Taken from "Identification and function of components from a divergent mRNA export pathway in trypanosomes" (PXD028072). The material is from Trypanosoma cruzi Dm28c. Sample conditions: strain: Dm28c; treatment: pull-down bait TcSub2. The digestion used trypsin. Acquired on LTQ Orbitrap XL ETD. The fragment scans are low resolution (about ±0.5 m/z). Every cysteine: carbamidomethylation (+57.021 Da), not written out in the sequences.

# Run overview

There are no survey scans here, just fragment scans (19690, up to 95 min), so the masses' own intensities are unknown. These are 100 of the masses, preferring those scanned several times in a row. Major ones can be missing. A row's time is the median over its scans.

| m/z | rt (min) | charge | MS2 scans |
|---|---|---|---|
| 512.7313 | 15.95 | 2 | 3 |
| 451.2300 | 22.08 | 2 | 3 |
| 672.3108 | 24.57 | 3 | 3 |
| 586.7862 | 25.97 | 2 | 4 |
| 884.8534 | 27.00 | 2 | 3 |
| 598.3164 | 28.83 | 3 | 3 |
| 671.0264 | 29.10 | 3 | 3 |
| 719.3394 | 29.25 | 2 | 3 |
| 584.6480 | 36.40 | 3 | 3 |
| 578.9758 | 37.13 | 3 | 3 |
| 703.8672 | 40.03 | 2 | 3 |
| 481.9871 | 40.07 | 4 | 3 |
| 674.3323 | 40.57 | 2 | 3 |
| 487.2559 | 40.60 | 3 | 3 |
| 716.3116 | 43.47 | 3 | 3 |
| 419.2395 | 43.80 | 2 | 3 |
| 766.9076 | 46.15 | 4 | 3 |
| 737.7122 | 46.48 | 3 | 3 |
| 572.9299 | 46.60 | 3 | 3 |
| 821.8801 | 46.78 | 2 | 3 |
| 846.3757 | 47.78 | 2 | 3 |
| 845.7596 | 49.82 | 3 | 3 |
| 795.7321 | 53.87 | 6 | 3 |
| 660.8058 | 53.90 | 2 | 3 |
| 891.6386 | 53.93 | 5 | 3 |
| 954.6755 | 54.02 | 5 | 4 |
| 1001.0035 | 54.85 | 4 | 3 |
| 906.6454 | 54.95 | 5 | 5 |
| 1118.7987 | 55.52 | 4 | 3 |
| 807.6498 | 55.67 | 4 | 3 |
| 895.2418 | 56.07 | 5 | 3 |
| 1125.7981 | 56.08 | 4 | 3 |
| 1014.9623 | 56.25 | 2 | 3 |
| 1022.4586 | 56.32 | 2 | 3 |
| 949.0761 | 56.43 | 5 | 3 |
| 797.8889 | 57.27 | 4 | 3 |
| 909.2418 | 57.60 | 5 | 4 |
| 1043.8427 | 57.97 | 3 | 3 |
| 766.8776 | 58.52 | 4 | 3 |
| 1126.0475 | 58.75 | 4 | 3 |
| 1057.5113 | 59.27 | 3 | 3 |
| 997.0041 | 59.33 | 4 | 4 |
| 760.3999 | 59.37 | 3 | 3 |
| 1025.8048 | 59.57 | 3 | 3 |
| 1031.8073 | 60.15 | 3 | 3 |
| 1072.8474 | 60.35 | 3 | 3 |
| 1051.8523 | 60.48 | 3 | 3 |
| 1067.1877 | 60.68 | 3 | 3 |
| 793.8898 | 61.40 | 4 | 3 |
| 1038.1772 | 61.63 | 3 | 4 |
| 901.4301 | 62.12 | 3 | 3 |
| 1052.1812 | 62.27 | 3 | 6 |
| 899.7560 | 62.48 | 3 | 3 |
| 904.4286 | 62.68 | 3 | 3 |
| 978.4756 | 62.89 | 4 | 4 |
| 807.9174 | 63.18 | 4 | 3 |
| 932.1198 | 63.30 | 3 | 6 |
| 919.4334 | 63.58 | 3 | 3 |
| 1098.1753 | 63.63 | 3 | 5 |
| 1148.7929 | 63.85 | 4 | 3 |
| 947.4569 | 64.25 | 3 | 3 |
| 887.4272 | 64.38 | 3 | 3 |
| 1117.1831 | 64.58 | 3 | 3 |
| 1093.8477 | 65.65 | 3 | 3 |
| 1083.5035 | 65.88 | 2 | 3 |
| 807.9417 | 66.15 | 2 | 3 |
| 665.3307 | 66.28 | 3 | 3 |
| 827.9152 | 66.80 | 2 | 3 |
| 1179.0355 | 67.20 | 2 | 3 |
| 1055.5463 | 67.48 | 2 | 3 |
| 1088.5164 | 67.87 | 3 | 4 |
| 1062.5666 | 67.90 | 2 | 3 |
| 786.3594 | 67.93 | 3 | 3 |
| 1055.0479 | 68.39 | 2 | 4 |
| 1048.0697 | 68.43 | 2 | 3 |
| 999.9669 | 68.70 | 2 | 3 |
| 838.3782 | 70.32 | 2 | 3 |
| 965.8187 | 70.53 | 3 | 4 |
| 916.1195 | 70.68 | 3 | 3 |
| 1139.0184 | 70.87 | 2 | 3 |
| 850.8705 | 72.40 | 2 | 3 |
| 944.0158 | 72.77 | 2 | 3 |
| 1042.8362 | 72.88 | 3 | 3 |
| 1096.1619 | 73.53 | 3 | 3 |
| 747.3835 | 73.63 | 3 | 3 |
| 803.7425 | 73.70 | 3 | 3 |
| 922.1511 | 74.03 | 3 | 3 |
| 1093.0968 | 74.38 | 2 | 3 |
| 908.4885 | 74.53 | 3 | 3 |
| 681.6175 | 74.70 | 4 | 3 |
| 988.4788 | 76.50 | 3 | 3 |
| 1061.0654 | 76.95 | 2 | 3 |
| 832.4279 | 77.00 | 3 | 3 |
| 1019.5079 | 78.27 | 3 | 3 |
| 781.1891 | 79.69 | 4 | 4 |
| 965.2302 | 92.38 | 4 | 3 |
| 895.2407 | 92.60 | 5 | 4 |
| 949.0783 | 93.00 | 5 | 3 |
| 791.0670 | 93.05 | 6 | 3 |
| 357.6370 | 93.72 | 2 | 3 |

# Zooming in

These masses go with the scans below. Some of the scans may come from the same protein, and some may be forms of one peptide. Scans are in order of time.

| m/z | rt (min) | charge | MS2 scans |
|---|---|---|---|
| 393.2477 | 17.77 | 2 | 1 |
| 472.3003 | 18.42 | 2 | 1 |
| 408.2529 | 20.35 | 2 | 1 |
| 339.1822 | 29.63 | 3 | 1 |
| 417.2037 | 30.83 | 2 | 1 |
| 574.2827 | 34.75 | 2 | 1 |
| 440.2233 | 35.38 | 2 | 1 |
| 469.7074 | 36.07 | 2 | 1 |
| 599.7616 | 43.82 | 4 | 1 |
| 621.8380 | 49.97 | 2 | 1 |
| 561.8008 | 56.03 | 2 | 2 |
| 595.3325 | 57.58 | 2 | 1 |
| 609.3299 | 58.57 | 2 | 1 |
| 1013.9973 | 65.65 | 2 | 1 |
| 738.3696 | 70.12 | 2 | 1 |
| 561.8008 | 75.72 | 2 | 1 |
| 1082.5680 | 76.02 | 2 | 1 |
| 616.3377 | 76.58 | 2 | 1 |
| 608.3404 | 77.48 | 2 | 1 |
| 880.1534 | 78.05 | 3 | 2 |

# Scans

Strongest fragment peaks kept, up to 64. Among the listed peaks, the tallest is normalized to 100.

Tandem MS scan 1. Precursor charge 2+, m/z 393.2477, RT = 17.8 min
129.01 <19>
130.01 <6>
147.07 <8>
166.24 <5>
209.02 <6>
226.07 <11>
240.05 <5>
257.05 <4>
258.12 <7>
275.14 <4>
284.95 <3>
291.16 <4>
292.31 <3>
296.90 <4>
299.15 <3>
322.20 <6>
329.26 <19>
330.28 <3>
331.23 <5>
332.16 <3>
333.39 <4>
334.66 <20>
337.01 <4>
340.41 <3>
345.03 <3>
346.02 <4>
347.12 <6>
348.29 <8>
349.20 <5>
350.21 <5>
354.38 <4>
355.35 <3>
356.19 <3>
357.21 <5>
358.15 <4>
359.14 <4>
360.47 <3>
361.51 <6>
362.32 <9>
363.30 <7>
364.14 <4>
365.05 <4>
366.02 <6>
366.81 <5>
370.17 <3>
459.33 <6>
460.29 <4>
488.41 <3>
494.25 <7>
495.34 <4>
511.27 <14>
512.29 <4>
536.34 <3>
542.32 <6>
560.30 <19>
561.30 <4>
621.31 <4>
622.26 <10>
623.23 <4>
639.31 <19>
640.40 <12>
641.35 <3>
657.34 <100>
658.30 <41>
Top candidate: KPTAIQK
Conf.: fair
Source protein: Probable eukaryotic initiation factor 4A (TCDM_08391, V5ASE8), if the peptide is right
Fragment matches: 129.01: y1-H2O, 147.07: y1, 209.02: b2-NH3, 226.07: b2, 258.12: y2-NH3, 275.14: y2, 299.15: a3, 329.26: y6 2+, 459.33: y4, 494.25: b5-NH3, 511.27: b5, 512.29: b5 isotope, 542.32: y5-H2O, 560.30: y5, 561.30: y5 isotope, 621.31: b6-H2O, 622.26: b6-NH3, 623.23: b6-NH3 isotope, 639.31: b6, 657.34: y6, 658.30: y6 isotope

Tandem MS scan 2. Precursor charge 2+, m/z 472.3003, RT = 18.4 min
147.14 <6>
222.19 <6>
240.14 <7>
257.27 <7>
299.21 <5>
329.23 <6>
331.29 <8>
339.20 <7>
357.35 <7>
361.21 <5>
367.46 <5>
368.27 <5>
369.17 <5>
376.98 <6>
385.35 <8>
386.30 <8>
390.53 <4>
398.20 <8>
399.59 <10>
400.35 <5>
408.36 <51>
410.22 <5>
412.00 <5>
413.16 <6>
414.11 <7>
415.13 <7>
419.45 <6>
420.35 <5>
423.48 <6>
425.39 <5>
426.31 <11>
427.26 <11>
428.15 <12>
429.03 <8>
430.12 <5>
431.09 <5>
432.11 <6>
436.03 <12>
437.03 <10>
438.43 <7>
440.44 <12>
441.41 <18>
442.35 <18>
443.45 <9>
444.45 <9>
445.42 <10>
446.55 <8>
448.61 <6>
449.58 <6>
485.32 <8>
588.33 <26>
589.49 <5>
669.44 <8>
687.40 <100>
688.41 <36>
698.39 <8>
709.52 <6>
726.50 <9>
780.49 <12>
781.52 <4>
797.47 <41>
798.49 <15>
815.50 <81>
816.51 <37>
Top candidate: KKVEQLAK
Conf.: good
Source protein: Probable eukaryotic initiation factor 4A (TCDM_08391, V5ASE8)
Fragment matches: 147.14: y1, 240.14: b2-NH3, 257.27: b2, 331.29: y3, 339.20: b3-NH3, 408.36: y7 2+, 442.35: y4-NH3, 485.32: b4, 588.33: y5, 589.49: y5 isotope, 669.44: y6-H2O, 687.40: y6, 688.41: y6 isotope, 709.52: b6-NH3, 726.50: b6, 780.49: b7-NH3, 781.52: b7-NH3 isotope, 797.47: b7, 815.50: y7, 816.51: y7 isotope

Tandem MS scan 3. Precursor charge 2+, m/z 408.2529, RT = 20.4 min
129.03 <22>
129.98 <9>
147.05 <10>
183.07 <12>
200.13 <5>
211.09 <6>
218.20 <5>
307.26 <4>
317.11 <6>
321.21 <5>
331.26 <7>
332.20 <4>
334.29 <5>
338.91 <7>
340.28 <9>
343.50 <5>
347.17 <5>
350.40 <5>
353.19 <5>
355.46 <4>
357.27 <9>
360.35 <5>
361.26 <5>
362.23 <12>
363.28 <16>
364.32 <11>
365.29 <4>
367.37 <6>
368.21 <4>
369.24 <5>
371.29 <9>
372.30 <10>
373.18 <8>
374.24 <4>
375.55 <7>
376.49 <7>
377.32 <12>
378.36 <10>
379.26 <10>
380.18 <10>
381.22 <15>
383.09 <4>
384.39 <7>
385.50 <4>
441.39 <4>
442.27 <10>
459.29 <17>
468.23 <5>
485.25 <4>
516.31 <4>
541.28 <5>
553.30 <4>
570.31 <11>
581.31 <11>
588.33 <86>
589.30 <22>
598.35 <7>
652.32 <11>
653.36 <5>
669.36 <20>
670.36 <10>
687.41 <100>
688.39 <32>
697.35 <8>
Relative to scan 2, the neutral mass is about 128.09 Da lighter. The peaks in common include scan 2's y1, y3, y5 and y6. Shifted by that mass: that scan's b4 to 357.27 (b3 here), b6 to 598.35 (b5 here), b7 to 669.36 (b6 here).
Top candidate: KVEQLAK
Conf.: good
Source protein: Probable eukaryotic initiation factor 4A (TCDM_08391, V5ASE8)
Fragment matches: 129.03: y1-H2O, 147.05: y1, 211.09: b2-NH3, 218.20: y2, 331.26: y3, 357.27: b3, 442.27: y4-NH3, 459.29: y4, 468.23: b4-NH3, 485.25: b4, 570.31: y5-H2O or a5, 581.31: b5-NH3, 588.33: y5, 589.30: y5 isotope, 598.35: b5, 652.32: b6-NH3, 653.36: b6-NH3 isotope, 669.36: b6, 687.41: y6, 688.39: y6 isotope

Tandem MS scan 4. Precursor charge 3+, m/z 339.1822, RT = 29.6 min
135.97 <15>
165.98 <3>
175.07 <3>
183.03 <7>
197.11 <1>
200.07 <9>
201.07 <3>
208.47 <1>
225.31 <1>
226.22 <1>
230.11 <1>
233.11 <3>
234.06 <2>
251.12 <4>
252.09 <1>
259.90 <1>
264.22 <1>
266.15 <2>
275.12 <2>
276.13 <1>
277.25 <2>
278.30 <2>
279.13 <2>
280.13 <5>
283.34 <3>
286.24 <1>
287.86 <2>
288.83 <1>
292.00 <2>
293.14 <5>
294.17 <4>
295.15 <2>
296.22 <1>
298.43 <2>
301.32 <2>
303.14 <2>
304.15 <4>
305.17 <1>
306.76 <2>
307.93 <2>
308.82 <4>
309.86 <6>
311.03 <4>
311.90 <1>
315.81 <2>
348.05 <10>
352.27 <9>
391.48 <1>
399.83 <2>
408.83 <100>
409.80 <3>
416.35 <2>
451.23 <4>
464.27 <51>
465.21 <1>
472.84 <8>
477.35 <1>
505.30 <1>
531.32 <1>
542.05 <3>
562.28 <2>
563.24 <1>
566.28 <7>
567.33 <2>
Top candidate: AQIHDIYR
Conf.: firm
Source protein: Probable eukaryotic initiation factor 4A (TCDM_08391, V5ASE8)
Fragment matches: 135.97: imm. Y, 175.07: y1, 183.03: b2-NH3, 200.07: b2, 352.27: y5 2+, 408.83: y6 2+, 451.23: y3, 472.84: y7 2+, 566.28: y4, 567.33: y4 isotope

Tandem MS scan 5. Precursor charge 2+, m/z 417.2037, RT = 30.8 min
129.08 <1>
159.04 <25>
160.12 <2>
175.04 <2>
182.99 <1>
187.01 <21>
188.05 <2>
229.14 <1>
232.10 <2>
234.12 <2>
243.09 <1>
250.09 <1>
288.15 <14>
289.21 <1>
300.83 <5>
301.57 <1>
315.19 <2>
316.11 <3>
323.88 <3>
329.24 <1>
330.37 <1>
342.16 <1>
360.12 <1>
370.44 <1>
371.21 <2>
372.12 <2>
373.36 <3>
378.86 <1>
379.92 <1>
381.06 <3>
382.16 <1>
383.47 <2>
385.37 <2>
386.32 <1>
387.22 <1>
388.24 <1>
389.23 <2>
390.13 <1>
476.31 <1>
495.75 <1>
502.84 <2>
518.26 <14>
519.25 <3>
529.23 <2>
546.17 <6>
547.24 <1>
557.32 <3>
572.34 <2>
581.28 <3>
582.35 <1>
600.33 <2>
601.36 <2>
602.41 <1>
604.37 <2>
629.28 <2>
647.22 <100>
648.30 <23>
Top candidate: SVEDDIR
Conf.: good
Source protein: Probable eukaryotic initiation factor 4A (TCDM_08391, V5ASE8)
Fragment matches: 159.04: a2, 175.04: y1, 187.01: b2, 288.15: y2 or a3, 316.11: b3, 518.26: y4, 519.25: y4 isotope, 546.17: b5, 547.24: b5 isotope, 629.28: y5-H2O, 647.22: y5, 648.30: y5 isotope

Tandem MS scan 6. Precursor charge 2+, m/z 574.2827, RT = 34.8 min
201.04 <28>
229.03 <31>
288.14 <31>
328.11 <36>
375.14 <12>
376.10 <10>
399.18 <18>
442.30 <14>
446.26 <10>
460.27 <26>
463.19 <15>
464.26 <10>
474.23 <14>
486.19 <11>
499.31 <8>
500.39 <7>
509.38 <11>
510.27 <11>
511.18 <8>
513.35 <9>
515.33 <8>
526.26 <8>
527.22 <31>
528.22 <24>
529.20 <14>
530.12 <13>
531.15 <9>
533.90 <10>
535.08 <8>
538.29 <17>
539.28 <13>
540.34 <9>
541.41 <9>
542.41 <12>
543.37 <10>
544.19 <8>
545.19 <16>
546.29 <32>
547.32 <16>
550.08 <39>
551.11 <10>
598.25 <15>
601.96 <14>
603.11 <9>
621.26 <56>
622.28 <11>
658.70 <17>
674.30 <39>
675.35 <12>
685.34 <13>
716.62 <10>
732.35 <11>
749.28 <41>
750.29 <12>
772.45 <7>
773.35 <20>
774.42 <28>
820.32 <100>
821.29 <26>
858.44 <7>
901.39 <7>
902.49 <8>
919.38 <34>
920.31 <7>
Top candidate: DLVAQASSGS[+27.9949]GK
Conf.: fair
Source protein: Probable eukaryotic initiation factor 4A (TCDM_08391, V5ASE8), if the peptide is right
Fragment matches: 201.04: a2, 229.03: b2, 328.11: b3, 375.14: y8 2+, 376.10: y4, 399.18: b4, 460.27: y10 2+, 463.19: y5, 499.31: a5, 527.22: b5, 550.08: y6, 551.11: y6 isotope, 598.25: b6, 621.26: y7, 622.28: y7 isotope, 685.34: b7, 749.28: y8, 750.29: y8 isotope, 772.45: b8, 820.32: y9, 821.29: y9 isotope, 901.39: y10-H2O, 919.38: y10, 920.31: y10 isotope

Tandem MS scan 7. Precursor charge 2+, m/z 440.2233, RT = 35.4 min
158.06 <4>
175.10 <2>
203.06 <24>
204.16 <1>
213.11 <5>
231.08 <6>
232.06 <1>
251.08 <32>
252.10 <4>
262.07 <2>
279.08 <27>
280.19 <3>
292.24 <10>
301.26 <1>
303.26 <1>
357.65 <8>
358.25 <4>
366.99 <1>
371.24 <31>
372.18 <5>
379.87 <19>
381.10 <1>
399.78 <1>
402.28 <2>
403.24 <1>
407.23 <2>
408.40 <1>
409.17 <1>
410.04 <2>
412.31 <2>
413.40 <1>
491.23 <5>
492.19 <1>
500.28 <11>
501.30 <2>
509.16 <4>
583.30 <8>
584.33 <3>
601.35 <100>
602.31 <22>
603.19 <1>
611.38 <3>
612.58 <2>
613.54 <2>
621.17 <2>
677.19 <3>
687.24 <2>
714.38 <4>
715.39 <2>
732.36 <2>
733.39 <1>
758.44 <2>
Top candidate: FMTEPVR
Conf.: firm
Source protein: Probable eukaryotic initiation factor 4A (TCDM_08391, V5ASE8)
Fragment matches: 158.06: y1-NH3, 175.10: y1, 251.08: a2, 279.08: b2, 292.24: y5-H2O 2+, 357.65: y6-H2O 2+, 371.24: y3, 372.18: y3 isotope, 491.23: b4-H2O, 492.19: b4-H2O isotope, 500.28: y4, 501.30: y4 isotope, 509.16: b4, 583.30: y5-H2O, 601.35: y5, 602.31: y5 isotope, 714.38: y6-H2O, 732.36: y6

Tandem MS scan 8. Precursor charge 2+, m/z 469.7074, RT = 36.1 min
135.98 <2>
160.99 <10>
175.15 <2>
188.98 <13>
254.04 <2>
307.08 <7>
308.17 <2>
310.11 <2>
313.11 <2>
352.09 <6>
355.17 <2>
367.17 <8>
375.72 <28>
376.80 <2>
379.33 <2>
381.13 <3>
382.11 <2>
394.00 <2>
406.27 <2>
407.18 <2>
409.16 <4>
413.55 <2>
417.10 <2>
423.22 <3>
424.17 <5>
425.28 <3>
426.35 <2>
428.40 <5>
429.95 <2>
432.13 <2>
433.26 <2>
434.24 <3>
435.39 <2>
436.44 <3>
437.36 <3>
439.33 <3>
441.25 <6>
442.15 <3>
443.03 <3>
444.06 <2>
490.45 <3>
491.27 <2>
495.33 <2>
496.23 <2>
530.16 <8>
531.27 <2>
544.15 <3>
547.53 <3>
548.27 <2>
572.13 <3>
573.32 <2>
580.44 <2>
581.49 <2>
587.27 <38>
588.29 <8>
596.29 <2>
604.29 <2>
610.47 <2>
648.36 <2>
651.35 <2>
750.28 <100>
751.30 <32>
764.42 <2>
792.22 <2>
Top candidate: GMYGYGYK
Conf.: firm
Source protein: Probable eukaryotic initiation factor 4A (TCDM_08391, V5ASE8)
Fragment matches: 160.99: a2, 188.98: b2, 352.09: b3, 367.17: y3, 375.72: y6 2+, 381.13: a4, 409.16: b4, 441.25: y7 2+, 530.16: y4, 531.27: y4 isotope, 544.15: a5, 572.13: b5, 587.27: y5, 588.29: y5 isotope, 750.28: y6, 751.30: y6 isotope, 792.22: b7

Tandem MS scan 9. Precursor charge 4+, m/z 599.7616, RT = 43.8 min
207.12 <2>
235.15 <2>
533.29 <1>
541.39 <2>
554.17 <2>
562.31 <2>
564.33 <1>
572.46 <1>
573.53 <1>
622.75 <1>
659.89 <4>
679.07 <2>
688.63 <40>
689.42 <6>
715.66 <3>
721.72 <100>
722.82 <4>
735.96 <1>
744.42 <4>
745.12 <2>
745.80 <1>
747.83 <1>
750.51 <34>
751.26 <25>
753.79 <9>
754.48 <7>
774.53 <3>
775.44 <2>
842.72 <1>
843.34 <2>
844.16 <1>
Top candidate: FSVSCMHGDMPQAERDEIMR
Conf.: good
Source protein: Probable eukaryotic initiation factor 4A (TCDM_08391, V5ASE8)
Fragment matches: 207.12: a2, 235.15: b2, 688.63: y11 2+ or y17 3+, 721.72: y18 3+, 750.51: y19 3+, 774.53: y13 2+

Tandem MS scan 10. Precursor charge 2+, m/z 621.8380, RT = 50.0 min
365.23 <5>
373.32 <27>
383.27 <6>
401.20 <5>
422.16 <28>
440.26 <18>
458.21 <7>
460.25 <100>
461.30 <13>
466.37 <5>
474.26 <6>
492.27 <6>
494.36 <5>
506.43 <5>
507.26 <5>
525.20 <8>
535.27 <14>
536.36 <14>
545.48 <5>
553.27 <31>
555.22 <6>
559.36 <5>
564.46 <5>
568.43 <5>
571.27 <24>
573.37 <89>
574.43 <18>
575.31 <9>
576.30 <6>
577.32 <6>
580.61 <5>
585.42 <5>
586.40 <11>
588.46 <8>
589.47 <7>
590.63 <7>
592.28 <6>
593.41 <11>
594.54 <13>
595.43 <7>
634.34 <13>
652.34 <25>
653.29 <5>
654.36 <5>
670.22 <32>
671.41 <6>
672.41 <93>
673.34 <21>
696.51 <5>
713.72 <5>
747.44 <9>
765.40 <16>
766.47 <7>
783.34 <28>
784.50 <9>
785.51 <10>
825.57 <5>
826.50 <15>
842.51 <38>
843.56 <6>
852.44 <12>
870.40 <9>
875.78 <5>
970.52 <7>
Top candidate: [+42.0106]-ETQGLVLSPTR
Conf.: fair
Source protein: Probable eukaryotic initiation factor 4A (TCDM_08391, V5ASE8), if the peptide is right
Fragment matches: 373.32: y3 or a3, 401.20: b3, 440.26: b4-H2O, 458.21: b4, 460.25: y4, 461.30: y4 isotope, 553.27: b5-H2O, 571.27: b5, 573.37: y5, 574.43: y5 isotope, 652.34: b6-H2O, 654.36: y6-H2O, 670.22: b6, 671.41: b6 isotope, 672.41: y6, 673.34: y6 isotope, 765.40: b7-H2O, 783.34: b7, 784.50: b7 isotope, 785.51: y7, 825.57: y8-NH3, 842.51: y8, 843.56: y8 isotope, 852.44: b8-H2O, 870.40: b8, 970.52: y9

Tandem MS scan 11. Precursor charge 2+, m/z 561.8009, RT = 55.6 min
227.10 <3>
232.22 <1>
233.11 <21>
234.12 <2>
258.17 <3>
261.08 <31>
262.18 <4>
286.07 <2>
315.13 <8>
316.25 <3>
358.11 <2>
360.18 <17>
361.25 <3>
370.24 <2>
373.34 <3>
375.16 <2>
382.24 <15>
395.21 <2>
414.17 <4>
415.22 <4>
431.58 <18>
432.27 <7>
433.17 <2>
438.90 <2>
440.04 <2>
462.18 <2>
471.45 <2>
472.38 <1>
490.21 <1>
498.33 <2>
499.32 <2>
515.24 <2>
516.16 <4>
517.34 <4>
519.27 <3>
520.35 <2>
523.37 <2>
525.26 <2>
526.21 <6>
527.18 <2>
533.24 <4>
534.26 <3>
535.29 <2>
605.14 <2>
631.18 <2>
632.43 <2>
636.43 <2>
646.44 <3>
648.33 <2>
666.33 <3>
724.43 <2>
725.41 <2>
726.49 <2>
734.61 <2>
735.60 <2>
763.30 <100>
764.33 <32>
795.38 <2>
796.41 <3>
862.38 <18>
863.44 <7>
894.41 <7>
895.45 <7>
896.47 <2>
Top candidate: FIVPFT[+27.9949]QSR
Conf.: fair
Alternative assignments: FIVPFTQS[+27.9949]R (speculative)
Source protein: Probable eukaryotic initiation factor 4A (TCDM_08391, V5ASE8)
Fragment matches (best match): 233.11: a2, 261.08: b2, 360.18: b3, 361.25: b3 isotope, 382.24: y6 2+, 431.58: y7 2+, 519.27: y4, 666.33: y5, 763.30: y6, 764.33: y6 isotope, 862.38: y7, 863.44: y7 isotope

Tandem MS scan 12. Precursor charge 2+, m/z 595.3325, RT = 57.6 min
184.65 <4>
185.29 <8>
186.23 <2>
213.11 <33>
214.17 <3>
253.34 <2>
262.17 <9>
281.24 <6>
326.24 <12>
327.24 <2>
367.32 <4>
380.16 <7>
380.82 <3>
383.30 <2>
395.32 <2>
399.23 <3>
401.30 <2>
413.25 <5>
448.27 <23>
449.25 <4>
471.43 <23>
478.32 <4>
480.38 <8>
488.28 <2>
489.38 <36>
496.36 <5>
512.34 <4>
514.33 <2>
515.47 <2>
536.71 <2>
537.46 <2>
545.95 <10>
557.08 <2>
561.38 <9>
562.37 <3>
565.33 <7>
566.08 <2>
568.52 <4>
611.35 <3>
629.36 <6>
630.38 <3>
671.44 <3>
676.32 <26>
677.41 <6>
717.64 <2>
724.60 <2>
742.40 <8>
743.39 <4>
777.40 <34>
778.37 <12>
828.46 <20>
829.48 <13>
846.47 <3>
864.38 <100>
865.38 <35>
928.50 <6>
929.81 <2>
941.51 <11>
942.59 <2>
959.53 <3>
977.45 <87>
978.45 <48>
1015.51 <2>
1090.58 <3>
Top candidate: VLISTDLWSR
Conf.: firm
Source protein: Probable eukaryotic initiation factor 4A (TCDM_08391, V5ASE8)
Fragment matches: 185.29: a2, 213.11: b2, 262.17: y2, 326.24: b3, 395.32: b4-H2O, 413.25: b4, 448.27: y3, 449.25: y3 isotope, 489.38: y8 2+, 496.36: b5-H2O, 514.33: b5, 545.95: y9 2+, 561.38: y4, 562.37: y4 isotope, 611.35: b6-H2O, 629.36: b6, 630.38: b6 isotope, 676.32: y5, 677.41: y5 isotope, 742.40: b7, 743.39: b7 isotope, 777.40: y6, 778.37: y6 isotope, 846.47: y7-H2O, 864.38: y7, 865.38: y7 isotope, 928.50: b8, 959.53: y8-H2O, 977.45: y8, 978.45: y8 isotope, 1015.51: b9, 1090.58: y9

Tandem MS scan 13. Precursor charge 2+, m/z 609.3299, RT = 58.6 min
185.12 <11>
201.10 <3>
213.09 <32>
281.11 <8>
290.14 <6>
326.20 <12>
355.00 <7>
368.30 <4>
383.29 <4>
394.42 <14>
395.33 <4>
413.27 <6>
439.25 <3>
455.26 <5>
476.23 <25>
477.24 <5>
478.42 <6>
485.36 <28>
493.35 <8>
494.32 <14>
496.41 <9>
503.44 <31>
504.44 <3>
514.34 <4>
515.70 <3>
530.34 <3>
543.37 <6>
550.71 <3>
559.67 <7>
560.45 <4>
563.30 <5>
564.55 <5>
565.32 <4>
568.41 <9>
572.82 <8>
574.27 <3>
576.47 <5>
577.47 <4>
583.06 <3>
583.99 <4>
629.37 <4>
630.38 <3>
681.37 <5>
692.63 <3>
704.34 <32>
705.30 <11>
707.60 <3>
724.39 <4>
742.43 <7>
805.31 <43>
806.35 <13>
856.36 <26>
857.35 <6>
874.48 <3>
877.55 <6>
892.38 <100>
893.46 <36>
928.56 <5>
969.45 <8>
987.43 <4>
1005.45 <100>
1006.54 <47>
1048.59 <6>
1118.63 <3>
Compared with scan 12, this peptide measures about 27.99 Da heavier. The peaks in common include scan 12's b2, b3, b4, b5, b6, b7 and b8. Moved by the same mass: that scan's y2 to 290.14, y3 to 476.23, y5 to 704.34, y6 to 805.31, y7 to 892.38.
Top candidate: VLISTDLWS[+27.9949]R
Conf.: good
Source protein: Probable eukaryotic initiation factor 4A (TCDM_08391, V5ASE8)
Fragment matches: 185.12: a2, 213.09: b2, 290.14: y2, 326.20: b3, 394.42: y6-H2O 2+, 413.27: b4, 476.23: y3, 477.24: y3 isotope, 494.32: y8-H2O 2+, 496.41: b5-H2O, 503.44: y8 2+, 514.34: b5, 629.37: b6, 704.34: y5, 705.30: y5 isotope, 724.39: b7-H2O, 742.43: b7, 805.31: y6, 806.35: y6 isotope, 892.38: y7, 893.46: y7 isotope, 928.56: b8, 987.43: y8-H2O, 1005.45: y8, 1006.54: y8 isotope, 1118.63: y9

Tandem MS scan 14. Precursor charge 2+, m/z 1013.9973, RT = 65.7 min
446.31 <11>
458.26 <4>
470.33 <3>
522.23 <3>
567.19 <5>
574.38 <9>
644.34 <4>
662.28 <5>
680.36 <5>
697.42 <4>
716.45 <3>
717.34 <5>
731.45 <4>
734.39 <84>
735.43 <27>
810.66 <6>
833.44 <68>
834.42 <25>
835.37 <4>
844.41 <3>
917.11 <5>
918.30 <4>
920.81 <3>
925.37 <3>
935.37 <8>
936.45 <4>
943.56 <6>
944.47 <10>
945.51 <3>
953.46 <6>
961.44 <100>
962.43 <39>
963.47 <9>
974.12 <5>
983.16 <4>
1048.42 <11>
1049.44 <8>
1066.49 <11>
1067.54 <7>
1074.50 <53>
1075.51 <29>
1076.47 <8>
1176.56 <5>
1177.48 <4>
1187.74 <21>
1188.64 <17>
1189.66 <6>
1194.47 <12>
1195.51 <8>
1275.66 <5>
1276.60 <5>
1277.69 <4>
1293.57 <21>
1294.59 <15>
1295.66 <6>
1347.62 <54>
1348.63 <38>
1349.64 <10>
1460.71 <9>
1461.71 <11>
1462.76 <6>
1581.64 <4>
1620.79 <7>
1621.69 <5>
Top candidate: TSAFCICLLQVCQSALR
Conf.: firm
Source protein: Probable eukaryotic initiation factor 4A (TCDM_08391, V5ASE8)
Fragment matches: 446.31: y4, 567.19: b5, 574.38: y5, 662.28: b6-H2O, 680.36: b6, 717.34: y6-NH3, 734.39: y6, 735.43: y6 isotope, 833.44: y7, 834.42: y7 isotope, 925.37: a8, 935.37: b8-H2O, 936.45: b8-H2O isotope, 943.56: y8-H2O, 944.47: y8-NH3, 945.51: y8-NH3 isotope, 953.46: b8, 961.44: y8, 962.43: y8 isotope, 1048.42: b9-H2O, 1049.44: b9-H2O isotope, 1066.49: b9, 1067.54: b9 isotope, 1074.50: y9, 1075.51: y9 isotope, 1176.56: b10-H2O, 1187.74: y10, 1188.64: y10 isotope, 1194.47: b10, 1195.51: b10 isotope, 1275.66: b11-H2O, 1293.57: b11, 1294.59: b11 isotope, 1347.62: y11, 1348.63: y11 isotope, 1460.71: y12, 1581.64: b13, 1620.79: y13, 1621.69: y13 isotope

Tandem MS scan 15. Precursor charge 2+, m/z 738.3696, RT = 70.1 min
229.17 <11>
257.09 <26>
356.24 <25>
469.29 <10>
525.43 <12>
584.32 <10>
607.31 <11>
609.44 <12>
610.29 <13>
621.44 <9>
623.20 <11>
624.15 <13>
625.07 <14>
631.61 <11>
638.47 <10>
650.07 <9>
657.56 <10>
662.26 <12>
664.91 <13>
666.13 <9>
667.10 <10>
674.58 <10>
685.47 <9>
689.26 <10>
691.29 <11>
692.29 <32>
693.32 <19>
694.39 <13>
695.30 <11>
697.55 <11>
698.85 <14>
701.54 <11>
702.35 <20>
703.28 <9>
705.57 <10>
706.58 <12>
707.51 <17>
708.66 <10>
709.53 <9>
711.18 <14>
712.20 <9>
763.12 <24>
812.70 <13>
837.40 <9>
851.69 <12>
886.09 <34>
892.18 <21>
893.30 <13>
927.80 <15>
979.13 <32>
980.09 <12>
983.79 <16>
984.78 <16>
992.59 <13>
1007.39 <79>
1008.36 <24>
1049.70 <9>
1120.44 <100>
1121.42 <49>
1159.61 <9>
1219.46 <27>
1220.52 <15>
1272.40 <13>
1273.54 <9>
Top candidate: [+42.0106]-TLVLDEADEMLGK
Conf.: fair
Source protein: Probable eukaryotic initiation factor 4A (TCDM_08391, V5ASE8), if the peptide is right
Fragment matches: 229.17: a2, 257.09: b2, 356.24: b3, 469.29: b4, 584.32: b5, 610.29: y11 2+, 692.29: y6, 1007.39: y9, 1008.36: y9 isotope, 1120.44: y10, 1121.42: y10 isotope, 1219.46: y11, 1220.52: y11 isotope, 1272.40: b11, 1273.54: b11 isotope

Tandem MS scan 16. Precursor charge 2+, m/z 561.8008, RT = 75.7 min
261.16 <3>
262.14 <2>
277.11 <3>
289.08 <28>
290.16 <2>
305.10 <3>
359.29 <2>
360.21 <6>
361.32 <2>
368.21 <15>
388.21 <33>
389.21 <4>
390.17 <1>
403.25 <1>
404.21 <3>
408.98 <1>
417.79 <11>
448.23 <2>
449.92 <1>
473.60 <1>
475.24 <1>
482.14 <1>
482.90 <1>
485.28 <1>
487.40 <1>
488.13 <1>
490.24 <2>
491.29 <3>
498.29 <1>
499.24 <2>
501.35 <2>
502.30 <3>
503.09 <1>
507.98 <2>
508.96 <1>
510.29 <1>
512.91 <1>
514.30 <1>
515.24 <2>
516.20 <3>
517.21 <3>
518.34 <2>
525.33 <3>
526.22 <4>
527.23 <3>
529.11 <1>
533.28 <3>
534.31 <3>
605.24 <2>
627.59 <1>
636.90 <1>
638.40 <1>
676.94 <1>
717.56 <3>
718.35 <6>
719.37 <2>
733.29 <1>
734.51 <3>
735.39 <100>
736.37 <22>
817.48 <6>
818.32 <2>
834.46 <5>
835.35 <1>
Top candidate: [+27.9949]-FIVPFTQSR
Conf.: fair
Source protein: Probable eukaryotic initiation factor 4A (TCDM_08391, V5ASE8), if the peptide is right
Fragment matches: 261.16: a2, 262.14: y2, 289.08: b2, 360.21: a3, 368.21: y6 2+, 388.21: b3, 389.21: b3 isotope, 417.79: y7 2+, 491.29: y4, 718.35: y6-NH3, 719.37: y6-NH3 isotope, 735.39: y6, 736.37: y6 isotope, 817.48: y7-NH3, 818.32: y7-NH3 isotope, 834.46: y7, 835.35: y7 isotope

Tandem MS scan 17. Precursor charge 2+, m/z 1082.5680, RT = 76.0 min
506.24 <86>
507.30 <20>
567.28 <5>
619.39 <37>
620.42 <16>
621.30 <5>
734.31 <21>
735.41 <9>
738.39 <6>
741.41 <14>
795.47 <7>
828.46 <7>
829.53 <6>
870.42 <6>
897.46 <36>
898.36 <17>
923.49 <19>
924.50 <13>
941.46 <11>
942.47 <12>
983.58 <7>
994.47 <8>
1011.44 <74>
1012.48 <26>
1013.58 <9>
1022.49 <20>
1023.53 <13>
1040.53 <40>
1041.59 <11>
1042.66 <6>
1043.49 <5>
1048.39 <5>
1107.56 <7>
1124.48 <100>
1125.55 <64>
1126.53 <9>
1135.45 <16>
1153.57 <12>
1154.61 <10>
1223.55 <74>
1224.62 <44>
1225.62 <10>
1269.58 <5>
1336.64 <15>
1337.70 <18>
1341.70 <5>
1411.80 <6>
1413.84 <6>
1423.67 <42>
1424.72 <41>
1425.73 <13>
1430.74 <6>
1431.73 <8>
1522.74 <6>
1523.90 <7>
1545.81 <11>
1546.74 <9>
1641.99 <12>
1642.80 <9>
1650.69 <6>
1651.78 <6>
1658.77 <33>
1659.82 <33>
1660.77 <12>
Top candidate: GIDVEQVSLVLNYDLPFSR
Conf.: firm
Source protein: Probable eukaryotic initiation factor 4A (TCDM_08391, V5ASE8)
Fragment matches: 506.24: y4, 507.30: y4 isotope, 619.39: y5, 620.42: y5 isotope, 734.31: y6, 735.41: y6 isotope, 741.41: b7, 828.46: b8, 897.46: y7, 898.36: y7 isotope, 923.49: b9-H2O, 924.50: b9-H2O isotope, 941.46: b9, 994.47: y8-NH3, 1011.44: y8, 1012.48: y8 isotope, 1022.49: b10-H2O, 1023.53: b10-H2O isotope, 1040.53: b10, 1041.59: b10 isotope, 1107.56: y9-NH3, 1124.48: y9, 1125.55: y9 isotope, 1153.57: b11, 1154.61: b11 isotope, 1223.55: y10, 1224.62: y10 isotope, 1336.64: y11, 1423.67: y12, 1424.72: y12 isotope, 1430.74: b13, 1522.74: y13, 1523.90: y13 isotope, 1545.81: b14, 1546.74: b14 isotope, 1650.69: y14, 1651.78: y14 isotope, 1658.77: b15, 1659.82: b15 isotope

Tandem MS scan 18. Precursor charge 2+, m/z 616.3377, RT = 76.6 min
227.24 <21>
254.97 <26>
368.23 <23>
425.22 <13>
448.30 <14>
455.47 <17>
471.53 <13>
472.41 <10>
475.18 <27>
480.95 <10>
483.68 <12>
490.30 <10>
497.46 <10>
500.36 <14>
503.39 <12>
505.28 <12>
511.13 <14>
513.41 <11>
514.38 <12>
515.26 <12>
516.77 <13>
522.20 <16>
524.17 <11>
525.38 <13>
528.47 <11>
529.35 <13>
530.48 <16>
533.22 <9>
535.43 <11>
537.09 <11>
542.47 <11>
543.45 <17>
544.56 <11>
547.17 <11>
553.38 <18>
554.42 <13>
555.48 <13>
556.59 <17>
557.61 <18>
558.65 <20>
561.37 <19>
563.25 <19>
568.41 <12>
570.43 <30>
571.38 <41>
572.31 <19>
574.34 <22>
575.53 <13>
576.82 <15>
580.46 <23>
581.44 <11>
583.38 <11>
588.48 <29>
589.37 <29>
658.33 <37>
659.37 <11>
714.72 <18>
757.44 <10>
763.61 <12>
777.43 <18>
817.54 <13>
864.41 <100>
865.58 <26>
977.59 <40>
Against scan 12, this peptide measures about 42.01 Da heavier. The peaks in common include that scan's y3, y4, y6, y7 and y8. Moved by the same mass: that scan's b3 to 368.23, b4 to 455.47.
Top candidate: [+42.0106]-VLISTDLWSR
Conf.: good
Source protein: Probable eukaryotic initiation factor 4A (TCDM_08391, V5ASE8)
Fragment matches: 227.24: a2, 368.23: b3, 448.30: y3, 455.47: b4, 561.37: y4, 777.43: y6, 864.41: y7, 865.58: y7 isotope, 977.59: y8

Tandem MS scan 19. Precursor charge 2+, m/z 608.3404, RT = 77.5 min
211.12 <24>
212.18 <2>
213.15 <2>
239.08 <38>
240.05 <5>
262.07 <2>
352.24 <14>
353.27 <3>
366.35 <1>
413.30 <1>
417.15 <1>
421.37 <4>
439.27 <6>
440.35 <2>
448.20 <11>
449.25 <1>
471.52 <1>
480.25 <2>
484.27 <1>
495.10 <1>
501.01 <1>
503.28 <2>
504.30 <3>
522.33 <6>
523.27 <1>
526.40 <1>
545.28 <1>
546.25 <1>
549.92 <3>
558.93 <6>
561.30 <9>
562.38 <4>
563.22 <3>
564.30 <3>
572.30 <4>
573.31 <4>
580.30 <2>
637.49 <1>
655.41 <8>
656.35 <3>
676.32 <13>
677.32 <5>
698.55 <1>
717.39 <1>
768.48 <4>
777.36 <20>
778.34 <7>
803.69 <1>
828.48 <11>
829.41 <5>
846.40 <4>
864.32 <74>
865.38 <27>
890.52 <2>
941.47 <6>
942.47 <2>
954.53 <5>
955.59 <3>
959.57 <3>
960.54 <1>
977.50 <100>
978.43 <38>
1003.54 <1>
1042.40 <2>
Against scan 12, the neutral mass is about 26.02 Da heavier. The peaks in common include that scan's y3, y4, y5, y6, y7 and y8. Shifted by that mass: scan 12's b2 to 239.08, b3 to 352.24, b4 to 439.27, b6 to 655.41, b7 to 768.48.
Top candidate: [+26.0157]-VLISTDLWSR
Conf.: fair
Source protein: Probable eukaryotic initiation factor 4A (TCDM_08391, V5ASE8), if the peptide is right
Fragment matches: 211.12: a2, 239.08: b2, 352.24: b3, 353.27: b3 isotope, 421.37: b4-H2O, 439.27: b4, 440.35: b4 isotope, 448.20: y3, 449.25: y3 isotope, 522.33: b5-H2O, 523.27: b5-H2O isotope, 561.30: y4, 562.38: y4 isotope, 655.41: b6, 656.35: b6 isotope, 676.32: y5, 677.32: y5 isotope, 768.48: b7, 777.36: y6, 778.34: y6 isotope, 846.40: y7-H2O, 864.32: y7, 865.38: y7 isotope, 954.53: b8, 955.59: b8 isotope, 959.57: y8-H2O, 977.50: y8, 978.43: y8 isotope

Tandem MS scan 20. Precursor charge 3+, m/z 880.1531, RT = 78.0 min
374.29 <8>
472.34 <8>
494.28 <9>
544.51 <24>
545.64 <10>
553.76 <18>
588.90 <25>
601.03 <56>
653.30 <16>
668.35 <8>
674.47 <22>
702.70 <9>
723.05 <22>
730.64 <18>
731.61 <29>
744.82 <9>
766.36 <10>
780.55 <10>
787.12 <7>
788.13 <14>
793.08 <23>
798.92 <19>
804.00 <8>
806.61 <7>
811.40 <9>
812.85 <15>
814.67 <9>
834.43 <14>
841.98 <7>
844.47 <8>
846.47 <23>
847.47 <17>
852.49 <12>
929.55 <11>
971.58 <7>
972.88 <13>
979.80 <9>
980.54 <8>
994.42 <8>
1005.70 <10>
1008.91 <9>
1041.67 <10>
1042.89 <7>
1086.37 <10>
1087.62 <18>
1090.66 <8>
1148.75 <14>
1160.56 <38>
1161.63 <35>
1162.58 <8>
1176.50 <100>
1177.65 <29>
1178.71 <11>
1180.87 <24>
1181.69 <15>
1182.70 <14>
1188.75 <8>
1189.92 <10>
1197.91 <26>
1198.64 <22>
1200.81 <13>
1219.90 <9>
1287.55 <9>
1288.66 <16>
Top candidate: MIPPLQVVLVSATLPVDVLEM[+15.9949]TEK
Conf.: good
Source protein: Probable eukaryotic initiation factor 4A (TCDM_08391, V5ASE8)
Fragment matches: 588.90: y10 2+, 653.30: y5, 731.61: y13 2+, 766.36: y6, 780.55: b15 2+, 980.54: y8, 1090.66: b10, 1160.56: b11-NH3, 1161.63: b11-NH3 isotope, 1176.50: y10, 1188.75: y22-H2O 2+, 1197.91: y22 2+

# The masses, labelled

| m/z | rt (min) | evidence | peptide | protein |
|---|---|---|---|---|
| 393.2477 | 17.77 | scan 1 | KPTAIQK (uncertain) | Probable eukaryotic initiation factor 4A (V5ASE8), if the peptide is right |
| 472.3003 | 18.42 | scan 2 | KKVEQLAK | Probable eukaryotic initiation factor 4A (V5ASE8) |
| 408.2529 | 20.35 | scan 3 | KVEQLAK | Probable eukaryotic initiation factor 4A (V5ASE8) |
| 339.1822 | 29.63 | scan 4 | AQIHDIYR | Probable eukaryotic initiation factor 4A (V5ASE8) |
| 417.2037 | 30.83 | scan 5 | SVEDDIR | Probable eukaryotic initiation factor 4A (V5ASE8) |
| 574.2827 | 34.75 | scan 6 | DLVAQASSGS[+27.9949]GK (uncertain) | Probable eukaryotic initiation factor 4A (V5ASE8), if the peptide is right |
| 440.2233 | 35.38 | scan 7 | FMTEPVR | Probable eukaryotic initiation factor 4A (V5ASE8) |
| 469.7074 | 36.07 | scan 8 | GMYGYGYK | Probable eukaryotic initiation factor 4A (V5ASE8) |
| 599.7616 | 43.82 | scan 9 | FSVSCMHGDMPQAERDEIMR | Probable eukaryotic initiation factor 4A (V5ASE8) |
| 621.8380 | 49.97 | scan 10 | [+42.0106]-ETQGLVLSPTR (uncertain) | Probable eukaryotic initiation factor 4A (V5ASE8), if the peptide is right |
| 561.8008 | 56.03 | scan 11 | FIVPFT[+27.9949]QSR (site uncertain) | Probable eukaryotic initiation factor 4A (V5ASE8) |
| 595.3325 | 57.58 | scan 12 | VLISTDLWSR | Probable eukaryotic initiation factor 4A (V5ASE8) |
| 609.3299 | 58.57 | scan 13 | VLISTDLWS[+27.9949]R | Probable eukaryotic initiation factor 4A (V5ASE8) |
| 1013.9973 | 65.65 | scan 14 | TSAFCICLLQVCQSALR | Probable eukaryotic initiation factor 4A (V5ASE8) |
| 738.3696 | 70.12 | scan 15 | [+42.0106]-TLVLDEADEMLGK (uncertain) | Probable eukaryotic initiation factor 4A (V5ASE8), if the peptide is right |
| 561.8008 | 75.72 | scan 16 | [+27.9949]-FIVPFTQSR (uncertain) | Probable eukaryotic initiation factor 4A (V5ASE8), if the peptide is right |
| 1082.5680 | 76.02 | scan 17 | GIDVEQVSLVLNYDLPFSR | Probable eukaryotic initiation factor 4A (V5ASE8) |
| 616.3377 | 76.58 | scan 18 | [+42.0106]-VLISTDLWSR | Probable eukaryotic initiation factor 4A (V5ASE8) |
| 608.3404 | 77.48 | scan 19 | [+26.0157]-VLISTDLWSR (uncertain) | Probable eukaryotic initiation factor 4A (V5ASE8), if the peptide is right |
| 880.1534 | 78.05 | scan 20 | MIPPLQVVLVSATLPVDVLEM[+15.9949]TEK | Probable eukaryotic initiation factor 4A (V5ASE8) |

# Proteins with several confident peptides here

- Scans 2, 3, 4, 5, 7, 8, 9, 11, 12, 13, 14, 17, 18 and 20: 12 peptides of Probable eukaryotic initiation factor 4A (TCDM_08391, V5ASE8). These scans cover residues 37-44, 53-61, 74-90, 130-136, 184-222, 272-279, 286-305 and 314-342 of its 395 residues. Scans 1, 6, 10, 15, 16 and 19 may belong here too.